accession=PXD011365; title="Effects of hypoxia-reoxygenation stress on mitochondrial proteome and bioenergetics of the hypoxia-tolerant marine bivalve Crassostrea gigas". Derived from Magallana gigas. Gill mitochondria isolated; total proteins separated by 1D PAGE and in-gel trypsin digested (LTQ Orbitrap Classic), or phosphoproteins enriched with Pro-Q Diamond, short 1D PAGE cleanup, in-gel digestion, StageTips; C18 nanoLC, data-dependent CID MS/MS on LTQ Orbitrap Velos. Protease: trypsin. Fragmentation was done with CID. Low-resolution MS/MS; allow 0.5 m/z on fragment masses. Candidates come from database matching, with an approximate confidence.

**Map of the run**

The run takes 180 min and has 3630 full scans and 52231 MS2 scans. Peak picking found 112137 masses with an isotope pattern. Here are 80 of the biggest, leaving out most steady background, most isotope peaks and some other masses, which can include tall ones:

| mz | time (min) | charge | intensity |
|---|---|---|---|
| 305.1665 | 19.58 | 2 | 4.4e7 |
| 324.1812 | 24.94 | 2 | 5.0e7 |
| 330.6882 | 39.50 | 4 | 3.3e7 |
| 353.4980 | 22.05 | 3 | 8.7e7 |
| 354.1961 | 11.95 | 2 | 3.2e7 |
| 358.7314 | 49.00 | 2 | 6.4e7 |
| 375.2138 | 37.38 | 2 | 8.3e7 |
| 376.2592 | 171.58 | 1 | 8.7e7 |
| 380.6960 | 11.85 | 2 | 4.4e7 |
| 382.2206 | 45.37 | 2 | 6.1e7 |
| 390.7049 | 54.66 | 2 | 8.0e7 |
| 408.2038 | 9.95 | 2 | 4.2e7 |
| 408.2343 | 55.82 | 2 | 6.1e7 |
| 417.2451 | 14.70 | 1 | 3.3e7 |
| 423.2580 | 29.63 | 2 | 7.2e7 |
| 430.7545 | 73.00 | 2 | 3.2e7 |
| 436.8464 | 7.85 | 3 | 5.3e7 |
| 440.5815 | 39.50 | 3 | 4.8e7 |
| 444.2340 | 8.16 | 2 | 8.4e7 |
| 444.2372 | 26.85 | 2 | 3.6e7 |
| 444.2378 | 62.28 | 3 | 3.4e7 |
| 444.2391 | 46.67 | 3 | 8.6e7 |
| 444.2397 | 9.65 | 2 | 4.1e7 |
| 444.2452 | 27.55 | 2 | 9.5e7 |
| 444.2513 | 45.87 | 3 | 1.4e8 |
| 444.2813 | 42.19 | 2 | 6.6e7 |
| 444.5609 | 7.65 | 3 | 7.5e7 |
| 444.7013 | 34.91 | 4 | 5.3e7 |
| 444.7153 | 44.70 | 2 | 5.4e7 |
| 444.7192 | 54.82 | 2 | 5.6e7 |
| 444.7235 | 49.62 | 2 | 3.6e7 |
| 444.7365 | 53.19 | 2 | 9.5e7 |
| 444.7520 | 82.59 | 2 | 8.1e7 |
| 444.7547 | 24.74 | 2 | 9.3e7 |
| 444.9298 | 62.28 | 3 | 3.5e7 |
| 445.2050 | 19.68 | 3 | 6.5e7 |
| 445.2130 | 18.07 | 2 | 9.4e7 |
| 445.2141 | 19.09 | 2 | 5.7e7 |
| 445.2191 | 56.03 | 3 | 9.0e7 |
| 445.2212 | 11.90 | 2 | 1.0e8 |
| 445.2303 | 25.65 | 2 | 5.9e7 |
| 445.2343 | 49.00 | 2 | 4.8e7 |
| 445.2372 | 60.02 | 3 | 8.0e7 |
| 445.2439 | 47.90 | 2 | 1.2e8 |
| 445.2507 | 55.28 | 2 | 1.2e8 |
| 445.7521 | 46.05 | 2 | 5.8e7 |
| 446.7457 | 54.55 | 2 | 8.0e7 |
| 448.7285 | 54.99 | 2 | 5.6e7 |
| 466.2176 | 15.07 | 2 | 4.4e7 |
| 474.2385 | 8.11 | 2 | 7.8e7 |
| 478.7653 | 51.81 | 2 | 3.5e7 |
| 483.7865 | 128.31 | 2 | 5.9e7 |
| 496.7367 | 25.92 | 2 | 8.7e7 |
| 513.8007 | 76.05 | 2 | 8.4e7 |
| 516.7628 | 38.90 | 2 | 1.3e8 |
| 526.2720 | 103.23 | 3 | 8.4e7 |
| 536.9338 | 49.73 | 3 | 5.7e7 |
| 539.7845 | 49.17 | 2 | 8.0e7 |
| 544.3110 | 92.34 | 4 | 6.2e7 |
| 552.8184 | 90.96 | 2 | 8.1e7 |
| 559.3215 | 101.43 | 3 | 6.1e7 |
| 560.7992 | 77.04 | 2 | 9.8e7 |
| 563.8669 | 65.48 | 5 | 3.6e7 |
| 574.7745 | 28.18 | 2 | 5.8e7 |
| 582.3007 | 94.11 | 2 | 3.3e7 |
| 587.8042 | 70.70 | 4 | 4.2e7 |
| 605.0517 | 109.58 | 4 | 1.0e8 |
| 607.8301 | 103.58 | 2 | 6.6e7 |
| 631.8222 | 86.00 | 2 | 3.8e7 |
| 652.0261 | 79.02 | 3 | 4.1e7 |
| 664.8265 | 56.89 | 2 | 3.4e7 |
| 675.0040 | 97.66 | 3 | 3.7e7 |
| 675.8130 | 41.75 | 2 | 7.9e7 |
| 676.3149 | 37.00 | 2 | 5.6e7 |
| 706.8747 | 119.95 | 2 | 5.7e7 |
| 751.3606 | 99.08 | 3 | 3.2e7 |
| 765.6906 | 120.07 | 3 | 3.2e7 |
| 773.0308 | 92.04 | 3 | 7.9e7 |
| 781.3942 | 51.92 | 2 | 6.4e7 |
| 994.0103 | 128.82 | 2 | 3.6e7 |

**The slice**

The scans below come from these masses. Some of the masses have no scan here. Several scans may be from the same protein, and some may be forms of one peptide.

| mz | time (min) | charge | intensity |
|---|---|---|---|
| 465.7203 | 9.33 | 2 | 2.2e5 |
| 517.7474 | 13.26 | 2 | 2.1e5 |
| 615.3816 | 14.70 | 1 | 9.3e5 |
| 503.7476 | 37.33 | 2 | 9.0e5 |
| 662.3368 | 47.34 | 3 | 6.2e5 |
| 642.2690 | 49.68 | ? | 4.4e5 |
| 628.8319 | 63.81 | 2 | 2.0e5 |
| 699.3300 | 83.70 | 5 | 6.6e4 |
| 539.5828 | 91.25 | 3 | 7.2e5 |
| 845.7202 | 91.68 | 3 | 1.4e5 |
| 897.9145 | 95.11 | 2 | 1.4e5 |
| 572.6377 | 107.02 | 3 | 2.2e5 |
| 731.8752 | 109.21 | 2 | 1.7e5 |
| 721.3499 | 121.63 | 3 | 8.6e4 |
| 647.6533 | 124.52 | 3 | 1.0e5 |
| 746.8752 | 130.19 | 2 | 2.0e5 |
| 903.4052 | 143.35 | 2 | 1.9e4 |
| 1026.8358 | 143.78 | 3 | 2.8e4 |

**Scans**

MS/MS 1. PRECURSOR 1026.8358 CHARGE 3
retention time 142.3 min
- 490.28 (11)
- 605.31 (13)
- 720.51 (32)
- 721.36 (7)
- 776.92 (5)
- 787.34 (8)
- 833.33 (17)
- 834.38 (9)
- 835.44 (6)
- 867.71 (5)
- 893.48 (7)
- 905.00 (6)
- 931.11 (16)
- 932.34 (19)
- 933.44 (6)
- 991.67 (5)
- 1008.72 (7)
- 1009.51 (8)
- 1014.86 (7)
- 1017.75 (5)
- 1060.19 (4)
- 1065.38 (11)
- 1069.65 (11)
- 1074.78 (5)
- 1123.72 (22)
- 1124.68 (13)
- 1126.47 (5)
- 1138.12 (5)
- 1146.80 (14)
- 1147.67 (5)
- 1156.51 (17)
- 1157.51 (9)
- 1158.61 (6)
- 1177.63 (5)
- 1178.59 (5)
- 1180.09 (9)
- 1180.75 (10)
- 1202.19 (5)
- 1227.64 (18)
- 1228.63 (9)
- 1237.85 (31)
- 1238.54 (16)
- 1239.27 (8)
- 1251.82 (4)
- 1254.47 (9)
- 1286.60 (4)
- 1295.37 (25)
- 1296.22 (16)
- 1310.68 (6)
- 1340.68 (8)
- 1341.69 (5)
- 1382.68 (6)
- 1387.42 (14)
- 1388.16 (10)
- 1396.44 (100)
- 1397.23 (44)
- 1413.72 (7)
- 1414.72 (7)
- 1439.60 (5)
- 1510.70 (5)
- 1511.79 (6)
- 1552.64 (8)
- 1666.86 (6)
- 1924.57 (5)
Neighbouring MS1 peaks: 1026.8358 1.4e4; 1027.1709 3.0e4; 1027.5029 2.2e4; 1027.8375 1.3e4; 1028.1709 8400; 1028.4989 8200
Candidate: [+42.0106]-MDNQQQPVRDQGLISVASHVLDDSDIR (prob. 99%)
Peak labels:
* 490.28 = y4
* 605.31 = y5
* 720.51 = y6 or b12++
* 776.92 = b13++
* 787.34 = b6
* 833.33 = y7
* 834.38 = y7 13C
* 931.11 = y25+++ or b25+++
* 932.34 = y8
* 933.44 = y8 13C
* 1065.38 = b19-H2O++ or b19-NH3++
* 1069.65 = y9
* 1123.72 = b20++
* 1146.80 = y21++
* 1156.51 = y10
* 1157.51 = y10 13C
* 1180.09 = b21++
* 1227.64 = y11
* 1228.63 = y11 13C
* 1237.85 = b22++
* 1254.47 = b10
* 1295.37 = b23++
* 1382.68 = b11
* 1396.44 = b25++
* 1413.72 = y13
* 1414.72 = y13 13C
* 1439.60 = b12
* 1552.64 = b13

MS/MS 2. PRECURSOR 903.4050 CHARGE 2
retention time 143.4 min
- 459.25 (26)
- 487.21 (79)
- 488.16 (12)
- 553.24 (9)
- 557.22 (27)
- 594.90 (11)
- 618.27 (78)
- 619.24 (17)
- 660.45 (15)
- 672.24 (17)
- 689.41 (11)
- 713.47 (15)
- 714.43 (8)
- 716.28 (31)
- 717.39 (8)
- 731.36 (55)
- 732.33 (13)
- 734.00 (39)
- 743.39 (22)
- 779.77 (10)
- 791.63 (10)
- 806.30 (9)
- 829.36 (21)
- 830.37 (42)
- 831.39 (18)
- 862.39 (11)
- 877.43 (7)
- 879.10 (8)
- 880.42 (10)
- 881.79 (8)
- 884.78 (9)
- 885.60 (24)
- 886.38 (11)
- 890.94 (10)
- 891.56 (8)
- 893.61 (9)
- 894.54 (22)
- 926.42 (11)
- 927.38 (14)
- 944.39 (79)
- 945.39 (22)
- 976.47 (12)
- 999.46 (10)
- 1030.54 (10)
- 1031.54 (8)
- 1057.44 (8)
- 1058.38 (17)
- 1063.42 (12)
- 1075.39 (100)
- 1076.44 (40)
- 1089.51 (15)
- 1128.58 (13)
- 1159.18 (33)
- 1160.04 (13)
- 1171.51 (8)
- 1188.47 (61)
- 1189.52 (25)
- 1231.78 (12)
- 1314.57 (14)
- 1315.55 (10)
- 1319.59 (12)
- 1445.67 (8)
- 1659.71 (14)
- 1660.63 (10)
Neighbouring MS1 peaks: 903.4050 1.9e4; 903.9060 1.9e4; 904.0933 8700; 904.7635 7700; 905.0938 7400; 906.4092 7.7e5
Candidate: no peptide assigned

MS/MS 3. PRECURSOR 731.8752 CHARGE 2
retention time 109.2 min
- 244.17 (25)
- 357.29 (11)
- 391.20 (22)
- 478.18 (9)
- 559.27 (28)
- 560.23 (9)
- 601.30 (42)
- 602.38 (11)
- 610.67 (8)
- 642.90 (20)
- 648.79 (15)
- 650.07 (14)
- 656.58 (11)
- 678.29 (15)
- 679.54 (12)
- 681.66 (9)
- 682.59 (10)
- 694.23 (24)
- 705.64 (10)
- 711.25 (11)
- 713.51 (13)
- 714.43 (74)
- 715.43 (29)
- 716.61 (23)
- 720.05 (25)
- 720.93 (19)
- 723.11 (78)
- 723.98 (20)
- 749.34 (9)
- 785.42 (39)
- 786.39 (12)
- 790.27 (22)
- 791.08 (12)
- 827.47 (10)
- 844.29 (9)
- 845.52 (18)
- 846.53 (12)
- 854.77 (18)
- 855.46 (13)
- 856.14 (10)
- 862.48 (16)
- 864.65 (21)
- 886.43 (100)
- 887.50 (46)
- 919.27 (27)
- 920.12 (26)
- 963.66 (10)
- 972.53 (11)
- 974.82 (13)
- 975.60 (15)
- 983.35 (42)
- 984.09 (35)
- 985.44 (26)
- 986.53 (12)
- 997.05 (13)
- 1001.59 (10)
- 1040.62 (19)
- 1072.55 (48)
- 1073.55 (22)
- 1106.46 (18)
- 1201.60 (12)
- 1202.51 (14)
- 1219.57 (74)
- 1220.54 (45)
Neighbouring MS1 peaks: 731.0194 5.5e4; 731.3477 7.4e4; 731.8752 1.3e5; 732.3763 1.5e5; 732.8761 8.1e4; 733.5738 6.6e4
Candidate: NEFSVTALDELPK (prob. 99%)
Peak labels:
* 244.17 = y2 or b2
* 357.29 = y3
* 391.20 = b3
* 478.18 = b4
* 559.27 = b5-H2O
* 601.30 = y5
* 602.38 = y5 13C
* 678.29 = b6
* 714.43 = y6
* 715.43 = y6 13C
* 723.11 = precursor-H2O++
* 749.34 = b7
* 785.42 = y7
* 786.39 = y7 13C
* 862.48 = b8
* 886.43 = y8
* 887.50 = y8 13C
* 985.44 = y9
* 986.53 = y9 13C
* 1072.55 = y10
* 1073.55 = y10 13C
* 1106.46 = b10
* 1201.60 = b11-H2O or y11-H2O
* 1202.51 = b11-NH3
* 1219.57 = y11 or b11

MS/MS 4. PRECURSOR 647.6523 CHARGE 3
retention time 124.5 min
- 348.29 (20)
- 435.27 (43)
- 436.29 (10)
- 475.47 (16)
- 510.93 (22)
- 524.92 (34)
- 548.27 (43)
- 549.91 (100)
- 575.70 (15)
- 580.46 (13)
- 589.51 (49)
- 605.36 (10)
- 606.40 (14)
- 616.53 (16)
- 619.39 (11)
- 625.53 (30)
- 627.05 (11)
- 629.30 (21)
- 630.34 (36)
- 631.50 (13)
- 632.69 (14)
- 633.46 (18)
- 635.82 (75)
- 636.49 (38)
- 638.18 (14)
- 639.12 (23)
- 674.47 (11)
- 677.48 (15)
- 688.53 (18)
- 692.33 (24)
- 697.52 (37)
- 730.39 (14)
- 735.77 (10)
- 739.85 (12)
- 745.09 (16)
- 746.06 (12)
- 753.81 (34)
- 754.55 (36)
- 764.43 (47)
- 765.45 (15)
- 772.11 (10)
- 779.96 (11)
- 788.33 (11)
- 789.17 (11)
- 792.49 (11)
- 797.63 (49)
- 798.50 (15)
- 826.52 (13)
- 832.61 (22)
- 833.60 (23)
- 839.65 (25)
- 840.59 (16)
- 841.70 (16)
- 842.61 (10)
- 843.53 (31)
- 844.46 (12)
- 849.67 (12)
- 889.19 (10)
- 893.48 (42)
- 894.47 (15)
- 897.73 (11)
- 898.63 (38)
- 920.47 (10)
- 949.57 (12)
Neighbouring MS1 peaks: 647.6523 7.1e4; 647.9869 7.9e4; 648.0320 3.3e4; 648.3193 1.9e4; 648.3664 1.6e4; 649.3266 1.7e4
Candidate: SKTDFIQEVESEISSNK (prob. 99%)
Peak labels:
* 348.29 = y3
* 435.27 = y4
* 436.29 = y4 13C
* 475.47 = b8++
* 524.92 = b9++
* 548.27 = y5
* 589.51 = b10++
* 625.53 = y11++
* 677.48 = y6
* 692.33 = b6
* 697.52 = b12++
* 753.81 = b13++
* 764.43 = y7
* 765.45 = y7 13C
* 792.49 = a7
* 797.63 = b14++
* 893.48 = y8
* 894.47 = y8 13C
* 949.57 = b8

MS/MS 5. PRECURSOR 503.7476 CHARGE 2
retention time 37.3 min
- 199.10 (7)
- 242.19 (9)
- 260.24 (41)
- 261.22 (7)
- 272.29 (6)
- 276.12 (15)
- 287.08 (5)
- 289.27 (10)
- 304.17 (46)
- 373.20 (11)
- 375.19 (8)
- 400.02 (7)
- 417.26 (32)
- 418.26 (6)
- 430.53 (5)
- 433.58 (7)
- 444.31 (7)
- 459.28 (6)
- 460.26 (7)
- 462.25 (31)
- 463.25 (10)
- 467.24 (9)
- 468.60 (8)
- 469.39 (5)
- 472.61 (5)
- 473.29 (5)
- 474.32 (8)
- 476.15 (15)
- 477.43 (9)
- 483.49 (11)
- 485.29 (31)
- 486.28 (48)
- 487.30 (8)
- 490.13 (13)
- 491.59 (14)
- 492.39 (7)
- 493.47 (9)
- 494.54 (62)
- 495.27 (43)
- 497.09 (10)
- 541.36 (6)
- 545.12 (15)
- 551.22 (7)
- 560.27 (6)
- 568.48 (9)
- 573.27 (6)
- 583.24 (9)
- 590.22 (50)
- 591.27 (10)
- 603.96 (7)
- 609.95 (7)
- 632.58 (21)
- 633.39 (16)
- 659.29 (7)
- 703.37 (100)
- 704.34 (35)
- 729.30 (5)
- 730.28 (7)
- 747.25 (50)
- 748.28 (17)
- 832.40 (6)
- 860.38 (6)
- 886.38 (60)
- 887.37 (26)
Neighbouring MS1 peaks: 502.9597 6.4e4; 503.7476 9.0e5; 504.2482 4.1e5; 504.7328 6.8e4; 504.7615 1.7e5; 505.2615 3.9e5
Candidate: C[+71.0371]ELQSDLK (prob. 90%)
Peak labels:
* 242.19 = y2-H2O
* 260.24 = y2
* 276.12 = a2
* 304.17 = b2
* 375.19 = y3
* 417.26 = b3
* 418.26 = b3 13C
* 444.31 = y4-H2O
* 462.25 = y4
* 463.25 = y4 13C
* 494.54 = precursor-H2O++
* 545.12 = b4
* 573.27 = y5-NH3
* 590.22 = y5
* 591.27 = y5 13C
* 703.37 = y6
* 704.34 = y6 13C
* 729.30 = b6-H2O
* 730.28 = b6-NH3
* 747.25 = b6
* 748.28 = b6 13C
* 860.38 = b7

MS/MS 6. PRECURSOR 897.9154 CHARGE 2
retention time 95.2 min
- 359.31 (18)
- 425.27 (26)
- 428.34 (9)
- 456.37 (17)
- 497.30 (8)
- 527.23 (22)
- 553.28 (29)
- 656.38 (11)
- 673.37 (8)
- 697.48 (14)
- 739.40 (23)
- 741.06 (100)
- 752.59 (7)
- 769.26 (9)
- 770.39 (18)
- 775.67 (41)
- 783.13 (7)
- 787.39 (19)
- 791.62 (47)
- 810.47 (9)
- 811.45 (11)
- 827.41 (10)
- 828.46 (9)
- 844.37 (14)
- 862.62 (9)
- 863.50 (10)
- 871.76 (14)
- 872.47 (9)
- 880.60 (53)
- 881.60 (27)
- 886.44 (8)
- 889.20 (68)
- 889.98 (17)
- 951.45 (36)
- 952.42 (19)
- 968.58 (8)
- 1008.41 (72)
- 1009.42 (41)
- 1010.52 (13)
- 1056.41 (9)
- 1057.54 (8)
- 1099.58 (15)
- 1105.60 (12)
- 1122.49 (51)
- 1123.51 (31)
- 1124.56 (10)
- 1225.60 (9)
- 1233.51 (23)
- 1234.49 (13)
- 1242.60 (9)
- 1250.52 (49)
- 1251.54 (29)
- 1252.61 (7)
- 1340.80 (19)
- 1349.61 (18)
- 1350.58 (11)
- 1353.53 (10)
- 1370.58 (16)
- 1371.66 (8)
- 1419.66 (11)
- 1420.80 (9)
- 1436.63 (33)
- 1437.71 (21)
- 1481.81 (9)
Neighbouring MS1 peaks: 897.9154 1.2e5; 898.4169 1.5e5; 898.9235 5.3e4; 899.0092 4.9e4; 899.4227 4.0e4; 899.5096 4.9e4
Candidate: NMLSVQNGPDWQSYR (prob. 99%)
Peak labels:
* 359.31 = b3
* 425.27 = y3
* 527.23 = b5-H2O
* 553.28 = y4
* 656.38 = b6-NH3
* 673.37 = b6
* 739.40 = y5
* 770.39 = b7-NH3
* 775.67 = y13++
* 787.39 = b7
* 827.41 = b8-NH3
* 844.37 = b8
* 889.20 = precursor-H2O++
* 951.45 = y7
* 952.42 = y7 13C
* 1008.41 = y8
* 1009.42 = y8 13C
* 1056.41 = b10
* 1122.49 = y9
* 1123.51 = y9 13C
* 1225.60 = b11-NH3
* 1233.51 = y10-NH3
* 1234.49 = y10-NH3 13C
* 1242.60 = b11
* 1250.52 = y10
* 1251.54 = y10 13C
* 1349.61 = y11
* 1350.58 = y11 13C
* 1353.53 = b12-NH3
* 1370.58 = b12
* 1371.66 = b12 13C
* 1419.66 = y12-NH3
* 1420.80 = y12-NH3 13C
* 1436.63 = y12
* 1437.71 = y12 13C

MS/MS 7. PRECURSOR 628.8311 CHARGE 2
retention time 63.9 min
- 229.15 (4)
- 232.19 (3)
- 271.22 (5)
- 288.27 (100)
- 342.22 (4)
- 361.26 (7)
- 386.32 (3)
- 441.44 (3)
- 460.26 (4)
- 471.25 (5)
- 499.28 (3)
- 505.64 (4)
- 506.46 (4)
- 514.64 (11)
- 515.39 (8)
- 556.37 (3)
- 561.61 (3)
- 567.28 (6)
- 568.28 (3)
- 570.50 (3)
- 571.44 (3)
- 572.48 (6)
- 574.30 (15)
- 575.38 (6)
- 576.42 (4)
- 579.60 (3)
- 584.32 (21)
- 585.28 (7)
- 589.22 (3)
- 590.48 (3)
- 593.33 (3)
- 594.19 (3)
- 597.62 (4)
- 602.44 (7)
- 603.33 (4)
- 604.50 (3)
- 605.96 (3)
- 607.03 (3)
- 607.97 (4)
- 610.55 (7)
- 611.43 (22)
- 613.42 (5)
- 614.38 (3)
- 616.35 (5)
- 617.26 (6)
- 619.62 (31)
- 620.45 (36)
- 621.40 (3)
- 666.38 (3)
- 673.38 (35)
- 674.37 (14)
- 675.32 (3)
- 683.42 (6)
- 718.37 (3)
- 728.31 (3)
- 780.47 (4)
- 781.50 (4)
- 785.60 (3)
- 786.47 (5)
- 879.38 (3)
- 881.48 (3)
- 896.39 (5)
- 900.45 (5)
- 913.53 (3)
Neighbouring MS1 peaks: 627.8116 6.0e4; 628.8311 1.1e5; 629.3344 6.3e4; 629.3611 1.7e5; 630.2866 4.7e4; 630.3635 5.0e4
Candidate: IDQNIVNVEGR (prob. 99%)
Peak labels:
* 229.15 = b2
* 232.19 = y2
* 361.26 = y3
* 460.26 = y4
* 471.25 = b4
* 514.64 = y9++
* 567.28 = b5-NH3
* 568.28 = b5-NH3 13C
* 574.30 = y5
* 575.38 = y5 13C
* 584.32 = b5
* 585.28 = b5 13C
* 619.62 = precursor-H2O++
* 666.38 = b6-NH3
* 673.38 = y6
* 674.37 = y6 13C
* 683.42 = b6
* 780.47 = b7-NH3
* 786.47 = y7
* 900.45 = y8

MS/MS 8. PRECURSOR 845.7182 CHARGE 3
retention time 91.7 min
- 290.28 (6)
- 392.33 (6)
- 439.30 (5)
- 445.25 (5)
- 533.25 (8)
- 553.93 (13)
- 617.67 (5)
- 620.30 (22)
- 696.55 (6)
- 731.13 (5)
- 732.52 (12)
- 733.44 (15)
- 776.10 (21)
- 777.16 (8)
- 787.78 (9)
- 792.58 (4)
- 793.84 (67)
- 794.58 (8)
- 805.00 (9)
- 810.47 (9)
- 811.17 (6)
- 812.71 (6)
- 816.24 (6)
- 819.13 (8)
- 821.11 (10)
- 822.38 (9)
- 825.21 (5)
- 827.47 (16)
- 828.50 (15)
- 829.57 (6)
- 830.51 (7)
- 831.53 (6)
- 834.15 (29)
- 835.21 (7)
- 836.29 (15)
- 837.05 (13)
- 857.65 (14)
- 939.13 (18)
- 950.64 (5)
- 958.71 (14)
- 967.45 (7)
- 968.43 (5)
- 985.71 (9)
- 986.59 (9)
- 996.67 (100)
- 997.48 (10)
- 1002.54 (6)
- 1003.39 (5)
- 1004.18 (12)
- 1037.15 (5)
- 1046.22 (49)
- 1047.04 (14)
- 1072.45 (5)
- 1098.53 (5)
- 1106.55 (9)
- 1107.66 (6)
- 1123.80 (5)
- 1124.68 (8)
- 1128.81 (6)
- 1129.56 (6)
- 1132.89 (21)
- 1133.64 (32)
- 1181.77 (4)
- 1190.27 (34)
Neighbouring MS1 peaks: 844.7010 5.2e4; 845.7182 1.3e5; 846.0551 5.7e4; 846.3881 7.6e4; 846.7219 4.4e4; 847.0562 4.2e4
Candidate: GVNC[+71.0371]VDYYSGGDKPYLISGADDR (prob. 90%)
Peak labels:
* 290.28 = y2
* 445.25 = b4
* 533.25 = y5
* 553.93 = y10++
* 620.30 = y6
* 732.52 = y14++
* 733.44 = y7
* 776.10 = y15++
* 793.84 = y21+++
* 822.38 = b7
* 857.65 = y16++
* 939.13 = y17++
* 958.71 = b17++
* 967.45 = b8-H2O
* 985.71 = b8
* 996.67 = y18++
* 1046.22 = y19++
* 1072.45 = b9
* 1106.55 = y10
* 1107.66 = y10 13C
* 1123.80 = b21++
* 1132.89 = y20++
* 1190.27 = y21++

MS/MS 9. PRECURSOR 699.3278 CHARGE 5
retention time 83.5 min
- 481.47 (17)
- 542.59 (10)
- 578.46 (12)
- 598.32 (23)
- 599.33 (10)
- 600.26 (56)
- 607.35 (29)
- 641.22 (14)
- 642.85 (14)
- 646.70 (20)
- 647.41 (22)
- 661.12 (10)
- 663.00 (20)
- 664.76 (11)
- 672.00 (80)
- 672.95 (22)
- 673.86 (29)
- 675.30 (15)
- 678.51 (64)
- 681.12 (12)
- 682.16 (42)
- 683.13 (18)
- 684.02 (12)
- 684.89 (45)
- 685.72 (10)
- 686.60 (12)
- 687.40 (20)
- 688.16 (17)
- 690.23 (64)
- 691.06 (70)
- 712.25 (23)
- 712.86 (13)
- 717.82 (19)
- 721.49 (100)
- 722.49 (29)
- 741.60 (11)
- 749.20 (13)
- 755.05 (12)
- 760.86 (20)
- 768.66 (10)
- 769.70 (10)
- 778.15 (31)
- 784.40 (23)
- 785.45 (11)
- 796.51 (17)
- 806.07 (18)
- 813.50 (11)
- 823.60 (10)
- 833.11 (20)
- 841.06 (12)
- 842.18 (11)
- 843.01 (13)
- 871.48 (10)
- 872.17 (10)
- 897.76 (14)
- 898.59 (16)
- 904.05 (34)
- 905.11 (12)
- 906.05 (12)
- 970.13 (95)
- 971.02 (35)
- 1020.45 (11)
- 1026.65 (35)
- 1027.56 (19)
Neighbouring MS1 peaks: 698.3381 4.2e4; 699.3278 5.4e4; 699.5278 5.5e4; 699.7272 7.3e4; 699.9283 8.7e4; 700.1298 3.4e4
Candidate: KNNYYTPPSKEN[+0.9840]GGEEEIVEESDHVDGSLVR (prob. 60%) / KNN[+0.9840]YYTPPSKENGGEEEIVEESDHVDGSLVR (prob. 5%) / KN[+0.9840]NYYTPPSKENGGEEEIVEESDHVDGSLVR (prob. 5%)
Same sequence; the site is what is uncertain.
Peak labels under the best match:
* 672.00 = y12++
* 684.89 = b18+++
* 721.49 = y13++
* 778.15 = y14++
* 784.40 = b6
* 785.45 = b6 13C
* 841.06 = b15++
* 904.05 = y25+++
* 970.13 = b17++
* 1026.65 = b18++

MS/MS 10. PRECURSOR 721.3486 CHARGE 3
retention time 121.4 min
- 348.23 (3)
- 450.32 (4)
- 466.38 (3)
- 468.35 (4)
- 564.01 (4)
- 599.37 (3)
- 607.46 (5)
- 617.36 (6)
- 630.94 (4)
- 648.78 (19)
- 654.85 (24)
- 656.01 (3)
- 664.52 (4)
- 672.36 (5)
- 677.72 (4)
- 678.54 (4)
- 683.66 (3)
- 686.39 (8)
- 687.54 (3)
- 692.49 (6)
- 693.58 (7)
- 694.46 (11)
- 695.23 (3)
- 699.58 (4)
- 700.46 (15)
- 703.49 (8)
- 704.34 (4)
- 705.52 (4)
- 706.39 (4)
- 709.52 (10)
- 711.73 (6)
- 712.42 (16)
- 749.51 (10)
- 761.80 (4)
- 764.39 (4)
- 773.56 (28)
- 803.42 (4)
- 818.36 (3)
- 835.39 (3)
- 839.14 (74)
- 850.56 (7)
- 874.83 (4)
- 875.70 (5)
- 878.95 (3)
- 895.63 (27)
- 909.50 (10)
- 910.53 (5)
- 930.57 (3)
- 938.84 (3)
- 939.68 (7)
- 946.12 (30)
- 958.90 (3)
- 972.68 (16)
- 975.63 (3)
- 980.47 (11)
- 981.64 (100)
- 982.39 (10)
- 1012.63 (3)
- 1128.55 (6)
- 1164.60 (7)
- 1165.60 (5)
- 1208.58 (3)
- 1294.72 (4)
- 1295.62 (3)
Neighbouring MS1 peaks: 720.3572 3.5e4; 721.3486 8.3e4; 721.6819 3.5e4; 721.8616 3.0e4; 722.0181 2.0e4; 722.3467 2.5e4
Candidate: SIATLMSDEVFHDVAYHAR (prob. 99%)
Peak labels:
* 468.35 = b5-H2O
* 648.78 = y17-H2O+++
* 654.85 = y17+++
* 672.36 = y11++
* 773.56 = y13++ or b14++
* 839.14 = y14++
* 895.63 = y15++
* 946.12 = y16++
* 958.90 = b17++
* 972.68 = y17-H2O++
* 981.64 = y17++

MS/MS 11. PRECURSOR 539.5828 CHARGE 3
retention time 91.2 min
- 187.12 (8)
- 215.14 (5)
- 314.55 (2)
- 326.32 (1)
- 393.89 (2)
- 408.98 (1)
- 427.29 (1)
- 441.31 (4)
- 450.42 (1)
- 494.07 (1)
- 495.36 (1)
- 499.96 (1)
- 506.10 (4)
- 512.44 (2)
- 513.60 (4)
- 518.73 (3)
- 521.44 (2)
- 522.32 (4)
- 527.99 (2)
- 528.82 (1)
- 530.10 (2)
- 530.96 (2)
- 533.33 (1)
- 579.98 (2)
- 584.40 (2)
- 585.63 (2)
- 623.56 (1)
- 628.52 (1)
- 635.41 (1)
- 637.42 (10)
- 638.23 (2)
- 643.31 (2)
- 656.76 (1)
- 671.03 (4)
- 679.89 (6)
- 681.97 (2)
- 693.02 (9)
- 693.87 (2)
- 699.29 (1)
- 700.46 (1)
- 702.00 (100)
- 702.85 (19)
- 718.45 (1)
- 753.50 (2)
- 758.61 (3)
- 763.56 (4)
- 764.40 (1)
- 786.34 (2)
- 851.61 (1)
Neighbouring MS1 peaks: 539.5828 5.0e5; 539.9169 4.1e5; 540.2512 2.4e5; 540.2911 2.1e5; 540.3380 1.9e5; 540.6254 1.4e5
Candidate: TLEDC[+57.0215]VLSGGHWDK (prob. 99%)
Peak labels:
* 187.12 = a2
* 215.14 = b2
* 506.10 = y13+++
* 579.98 = y10++
* 637.42 = y11++
* 693.02 = y12-H2O++
* 702.00 = y12++
* 758.61 = y13++
* 786.34 = y7

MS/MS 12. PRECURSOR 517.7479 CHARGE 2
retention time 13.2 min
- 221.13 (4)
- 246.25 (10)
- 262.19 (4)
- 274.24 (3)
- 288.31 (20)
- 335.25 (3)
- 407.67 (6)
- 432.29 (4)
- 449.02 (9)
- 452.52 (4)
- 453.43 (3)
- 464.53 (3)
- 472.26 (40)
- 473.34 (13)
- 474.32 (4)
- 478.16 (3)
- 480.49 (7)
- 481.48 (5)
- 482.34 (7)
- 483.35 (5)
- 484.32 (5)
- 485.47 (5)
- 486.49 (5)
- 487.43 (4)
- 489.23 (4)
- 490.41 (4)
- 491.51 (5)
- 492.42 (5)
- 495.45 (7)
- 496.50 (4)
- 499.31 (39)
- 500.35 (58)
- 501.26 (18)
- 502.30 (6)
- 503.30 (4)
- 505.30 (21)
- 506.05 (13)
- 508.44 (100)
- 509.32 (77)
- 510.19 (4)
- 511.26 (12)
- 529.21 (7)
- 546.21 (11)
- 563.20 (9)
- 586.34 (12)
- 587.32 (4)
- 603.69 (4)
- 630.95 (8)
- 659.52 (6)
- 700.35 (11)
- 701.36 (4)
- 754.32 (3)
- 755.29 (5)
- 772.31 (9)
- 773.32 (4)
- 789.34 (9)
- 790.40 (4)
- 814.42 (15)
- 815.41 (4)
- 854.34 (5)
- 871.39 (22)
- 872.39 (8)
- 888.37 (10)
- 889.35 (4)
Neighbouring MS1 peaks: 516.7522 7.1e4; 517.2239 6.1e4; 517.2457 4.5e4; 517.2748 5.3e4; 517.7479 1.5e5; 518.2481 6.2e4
Candidate: YGNNNPEVK (prob. 99%)
Peak labels:
* 221.13 = b2
* 246.25 = y2
* 335.25 = b3
* 449.02 = b4
* 472.26 = y4
* 473.34 = y4 13C
* 508.44 = precursor-H2O++
* 546.21 = b5-NH3
* 563.20 = b5
* 586.34 = y5
* 587.32 = y5 13C
* 700.35 = y6
* 701.36 = y6 13C
* 772.31 = b7-NH3
* 773.32 = b7-NH3 13C
* 789.34 = b7
* 790.40 = b7 13C
* 814.42 = y7
* 815.41 = y7 13C
* 871.39 = y8
* 872.39 = y8 13C
* 888.37 = b8
* 889.35 = b8 13C

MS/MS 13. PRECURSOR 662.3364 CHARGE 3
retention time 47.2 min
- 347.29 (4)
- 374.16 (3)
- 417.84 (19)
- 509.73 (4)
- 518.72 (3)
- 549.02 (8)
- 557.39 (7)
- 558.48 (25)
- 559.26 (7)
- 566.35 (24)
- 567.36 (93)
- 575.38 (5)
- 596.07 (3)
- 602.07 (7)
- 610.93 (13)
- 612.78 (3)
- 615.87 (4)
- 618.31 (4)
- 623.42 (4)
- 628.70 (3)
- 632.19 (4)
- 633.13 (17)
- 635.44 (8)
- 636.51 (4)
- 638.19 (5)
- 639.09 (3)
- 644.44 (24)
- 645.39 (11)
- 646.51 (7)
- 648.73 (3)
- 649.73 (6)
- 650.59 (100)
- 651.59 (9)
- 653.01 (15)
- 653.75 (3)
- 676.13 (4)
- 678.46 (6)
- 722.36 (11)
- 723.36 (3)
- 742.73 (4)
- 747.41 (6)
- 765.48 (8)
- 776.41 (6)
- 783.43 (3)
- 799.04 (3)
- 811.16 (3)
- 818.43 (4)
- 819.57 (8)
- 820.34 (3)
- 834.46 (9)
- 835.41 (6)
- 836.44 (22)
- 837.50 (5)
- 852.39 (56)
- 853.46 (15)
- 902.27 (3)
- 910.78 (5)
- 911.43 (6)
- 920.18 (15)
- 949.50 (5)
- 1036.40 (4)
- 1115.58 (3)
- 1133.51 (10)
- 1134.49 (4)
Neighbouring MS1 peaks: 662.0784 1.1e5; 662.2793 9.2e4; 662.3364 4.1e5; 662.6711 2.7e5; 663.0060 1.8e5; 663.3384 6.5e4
Candidate: HLIANESSPSLNSNSSSIK (prob. 99%)
Peak labels:
* 347.29 = y3
* 558.48 = y11-H2O++
* 566.35 = b11-H2O++
* 567.36 = y11++
* 575.38 = b11++
* 610.93 = y12++
* 618.31 = y6-NH3
* 635.44 = y6
* 636.51 = y6 13C
* 678.46 = b6
* 722.36 = y7
* 723.36 = y7 13C
* 747.41 = b7-H2O
* 765.48 = b7
* 818.43 = y8-H2O
* 834.46 = b8-H2O
* 836.44 = y8
* 837.50 = y8 13C
* 852.39 = b8
* 853.46 = b8 13C
* 920.18 = b18++
* 1133.51 = y11
* 1134.49 = y11 13C

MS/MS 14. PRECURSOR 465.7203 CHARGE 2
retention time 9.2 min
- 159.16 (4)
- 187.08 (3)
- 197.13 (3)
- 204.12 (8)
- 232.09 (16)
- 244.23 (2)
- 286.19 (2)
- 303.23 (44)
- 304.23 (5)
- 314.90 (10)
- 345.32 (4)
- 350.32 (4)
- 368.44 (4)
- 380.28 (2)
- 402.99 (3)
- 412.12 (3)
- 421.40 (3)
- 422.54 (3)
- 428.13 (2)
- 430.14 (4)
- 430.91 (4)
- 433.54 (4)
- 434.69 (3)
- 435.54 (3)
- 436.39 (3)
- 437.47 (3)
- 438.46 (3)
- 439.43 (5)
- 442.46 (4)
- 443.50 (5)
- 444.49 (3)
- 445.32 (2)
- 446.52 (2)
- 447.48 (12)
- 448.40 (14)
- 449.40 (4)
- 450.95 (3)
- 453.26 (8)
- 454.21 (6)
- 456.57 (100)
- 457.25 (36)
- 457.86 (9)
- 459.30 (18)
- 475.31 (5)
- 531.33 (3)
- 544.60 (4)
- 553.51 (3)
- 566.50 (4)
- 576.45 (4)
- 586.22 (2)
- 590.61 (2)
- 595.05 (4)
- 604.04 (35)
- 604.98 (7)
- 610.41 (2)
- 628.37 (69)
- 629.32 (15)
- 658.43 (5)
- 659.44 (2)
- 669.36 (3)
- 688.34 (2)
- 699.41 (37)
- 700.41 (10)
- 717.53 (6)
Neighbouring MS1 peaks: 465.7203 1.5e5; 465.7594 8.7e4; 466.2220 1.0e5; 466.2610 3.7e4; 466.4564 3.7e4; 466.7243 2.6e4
Candidate: C[+57.0215]AAPGETPK (prob. 99%)
Peak labels:
* 204.12 = a2
* 232.09 = b2
* 244.23 = y2
* 303.23 = b3
* 314.90 = y6++
* 345.32 = y3
* 456.57 = precursor-H2O++
* 531.33 = y5
* 586.22 = b6
* 610.41 = y6-H2O
* 628.37 = y6
* 629.32 = y6 13C
* 669.36 = b7-H2O
* 699.41 = y7
* 700.41 = y7 13C

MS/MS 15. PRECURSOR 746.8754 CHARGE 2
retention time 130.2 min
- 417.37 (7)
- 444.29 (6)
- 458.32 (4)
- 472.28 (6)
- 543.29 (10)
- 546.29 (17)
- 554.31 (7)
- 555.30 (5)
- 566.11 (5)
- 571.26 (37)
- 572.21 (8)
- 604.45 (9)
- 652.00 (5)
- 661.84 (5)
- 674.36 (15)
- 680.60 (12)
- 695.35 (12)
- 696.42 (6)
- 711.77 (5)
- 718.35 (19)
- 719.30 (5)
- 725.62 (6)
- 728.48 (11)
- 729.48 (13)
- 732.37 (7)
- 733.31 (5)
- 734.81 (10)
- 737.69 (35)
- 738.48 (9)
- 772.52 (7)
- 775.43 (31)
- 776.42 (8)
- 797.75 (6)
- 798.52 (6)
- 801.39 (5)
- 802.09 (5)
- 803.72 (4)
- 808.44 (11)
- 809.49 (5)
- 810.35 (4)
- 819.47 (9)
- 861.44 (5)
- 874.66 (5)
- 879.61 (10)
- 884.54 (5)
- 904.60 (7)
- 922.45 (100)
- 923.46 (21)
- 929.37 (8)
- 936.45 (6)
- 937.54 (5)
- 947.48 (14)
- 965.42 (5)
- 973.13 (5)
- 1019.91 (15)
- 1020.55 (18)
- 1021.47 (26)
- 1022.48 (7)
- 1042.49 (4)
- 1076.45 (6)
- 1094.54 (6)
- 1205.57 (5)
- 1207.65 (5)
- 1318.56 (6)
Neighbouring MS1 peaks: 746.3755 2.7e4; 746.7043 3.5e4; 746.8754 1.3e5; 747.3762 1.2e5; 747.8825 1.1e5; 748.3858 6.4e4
Candidate: GLDWVFTQEELR (prob. 99%)
Peak labels:
* 417.37 = y3
* 444.29 = a4
* 472.28 = b4
* 543.29 = a5
* 546.29 = y4
* 571.26 = b5
* 572.21 = b5 13C
* 604.45 = y9++
* 661.84 = y10++
* 674.36 = y5
* 718.35 = b6
* 719.30 = b6 13C
* 737.69 = precursor-H2O++
* 775.43 = y6
* 776.42 = y6 13C
* 801.39 = b7-H2O
* 819.47 = b7
* 922.45 = y7
* 923.46 = y7 13C
* 929.37 = b8-H2O
* 947.48 = b8
* 1021.47 = y8
* 1022.48 = y8 13C
* 1076.45 = b9
* 1205.57 = b10
* 1207.65 = y9
* 1318.56 = b11

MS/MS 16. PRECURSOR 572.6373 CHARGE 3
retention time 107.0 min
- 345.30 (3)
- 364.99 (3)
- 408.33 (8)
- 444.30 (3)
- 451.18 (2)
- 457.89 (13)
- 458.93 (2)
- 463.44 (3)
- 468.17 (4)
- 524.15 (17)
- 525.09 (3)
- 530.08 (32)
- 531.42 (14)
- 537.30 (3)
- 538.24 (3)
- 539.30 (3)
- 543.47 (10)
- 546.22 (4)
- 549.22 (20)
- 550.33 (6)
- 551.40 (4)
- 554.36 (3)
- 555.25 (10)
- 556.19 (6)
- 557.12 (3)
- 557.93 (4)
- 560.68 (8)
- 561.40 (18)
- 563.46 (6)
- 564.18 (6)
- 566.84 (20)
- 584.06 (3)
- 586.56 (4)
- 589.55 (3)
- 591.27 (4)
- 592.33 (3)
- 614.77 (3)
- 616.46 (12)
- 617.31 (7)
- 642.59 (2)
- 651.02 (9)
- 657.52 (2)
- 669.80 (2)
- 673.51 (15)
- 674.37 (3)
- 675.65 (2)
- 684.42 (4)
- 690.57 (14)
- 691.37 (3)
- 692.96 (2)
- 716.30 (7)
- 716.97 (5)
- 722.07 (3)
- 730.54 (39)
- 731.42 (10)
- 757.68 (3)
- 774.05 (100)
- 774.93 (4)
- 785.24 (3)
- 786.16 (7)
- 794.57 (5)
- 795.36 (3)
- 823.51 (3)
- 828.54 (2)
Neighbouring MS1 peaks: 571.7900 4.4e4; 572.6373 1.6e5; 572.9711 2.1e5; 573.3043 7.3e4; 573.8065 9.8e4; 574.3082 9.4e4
Candidate: AGQNNVAFVSHFVLGR (prob. 99%)
Peak labels:
* 345.30 = y3
* 408.33 = y7++
* 444.30 = y4
* 457.89 = y8++
* 530.08 = y14+++
* 531.42 = y9++
* 549.22 = y15+++
* 591.27 = y5
* 616.46 = y11++
* 673.51 = y12++
* 730.54 = y13++

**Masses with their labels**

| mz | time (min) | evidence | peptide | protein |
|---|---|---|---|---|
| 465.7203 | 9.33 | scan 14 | C[+57.0215]AAPGETPK | Anion exchange protein (A0A8W8KXZ1) |
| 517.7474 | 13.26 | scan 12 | YGNNNPEVK | Organic cation transporter protein (K1R3T8) |
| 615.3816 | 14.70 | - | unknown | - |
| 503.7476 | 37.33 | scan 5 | C[+71.0371]ELQSDLK | THD domain-containing protein (A0A8W8IRA6) |
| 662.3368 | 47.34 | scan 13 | HLIANESSPSLNSNSSSIK | Anion exchange protein (A0A8W8KXZ1) |
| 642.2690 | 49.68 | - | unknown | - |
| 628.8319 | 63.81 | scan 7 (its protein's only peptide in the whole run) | IDQNIVNVEGR | Phospholipase A2 (K1P6P4) (rests on one peptide) |
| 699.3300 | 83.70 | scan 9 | KNNYYTPPSKEN[+0.9840]GGEEEIVEESDHVDGSLVR (uncertain) | Anion exchange protein (A0A8W8KXZ1), if the peptide is right |
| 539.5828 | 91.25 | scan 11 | TLEDC[+57.0215]VLSGGHWDK | Anion exchange protein (A0A8W8KXZ1) |
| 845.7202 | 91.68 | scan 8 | GVNC[+71.0371]VDYYSGGDKPYLISGADDR | Coatomer subunit beta' (A0A8W8KG05) |
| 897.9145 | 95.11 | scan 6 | NMLSVQNGPDWQSYR | Organic cation transporter protein (K1R3T8) |
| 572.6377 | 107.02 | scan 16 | AGQNNVAFVSHFVLGR | Coatomer subunit beta' (A0A8W8KG05) |
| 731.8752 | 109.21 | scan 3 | NEFSVTALDELPK | Solute carrier family 35 member F6 (A0A8W8I3N9) |
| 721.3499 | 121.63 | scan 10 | SIATLMSDEVFHDVAYHAR | Anion exchange protein (A0A8W8KXZ1) |
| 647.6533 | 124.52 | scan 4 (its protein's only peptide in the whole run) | SKTDFIQEVESEISSNK | protein-tyrosine-phosphatase (A0A8W8NZD5) (rests on one peptide) |
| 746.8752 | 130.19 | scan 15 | GLDWVFTQEELR | Anion exchange protein (A0A8W8KXZ1) |
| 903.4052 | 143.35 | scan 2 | unknown | - |
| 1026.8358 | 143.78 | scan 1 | [+42.0106]-MDNQQQPVRDQGLISVASHVLDDSDIR | Anion exchange protein (A0A8W8KXZ1) |

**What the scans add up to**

- Scans 1, 10, 11, 13, 14 and 15: 6 peptides of Anion exchange protein (A0A8W8KXZ1, Magallana gigas). These scans cover residues 1-27, 378-396, 708-721, 884-892, 1013-1024 and 1094-1112 of its 1168 residues. Scan 9 may belong here too.
- Scans 6 and 12: 2 peptides of Organic cation transporter protein (CGI_10015872, K1R3T8, Magallana gigas). These scans cover residues 673-687 and 720-728 of its 999 residues.
- Scans 8 and 16: 2 peptides of Coatomer subunit beta' (A0A8W8KG05, Magallana gigas). These scans cover residues 187-209 and 722-737 of its 942 residues.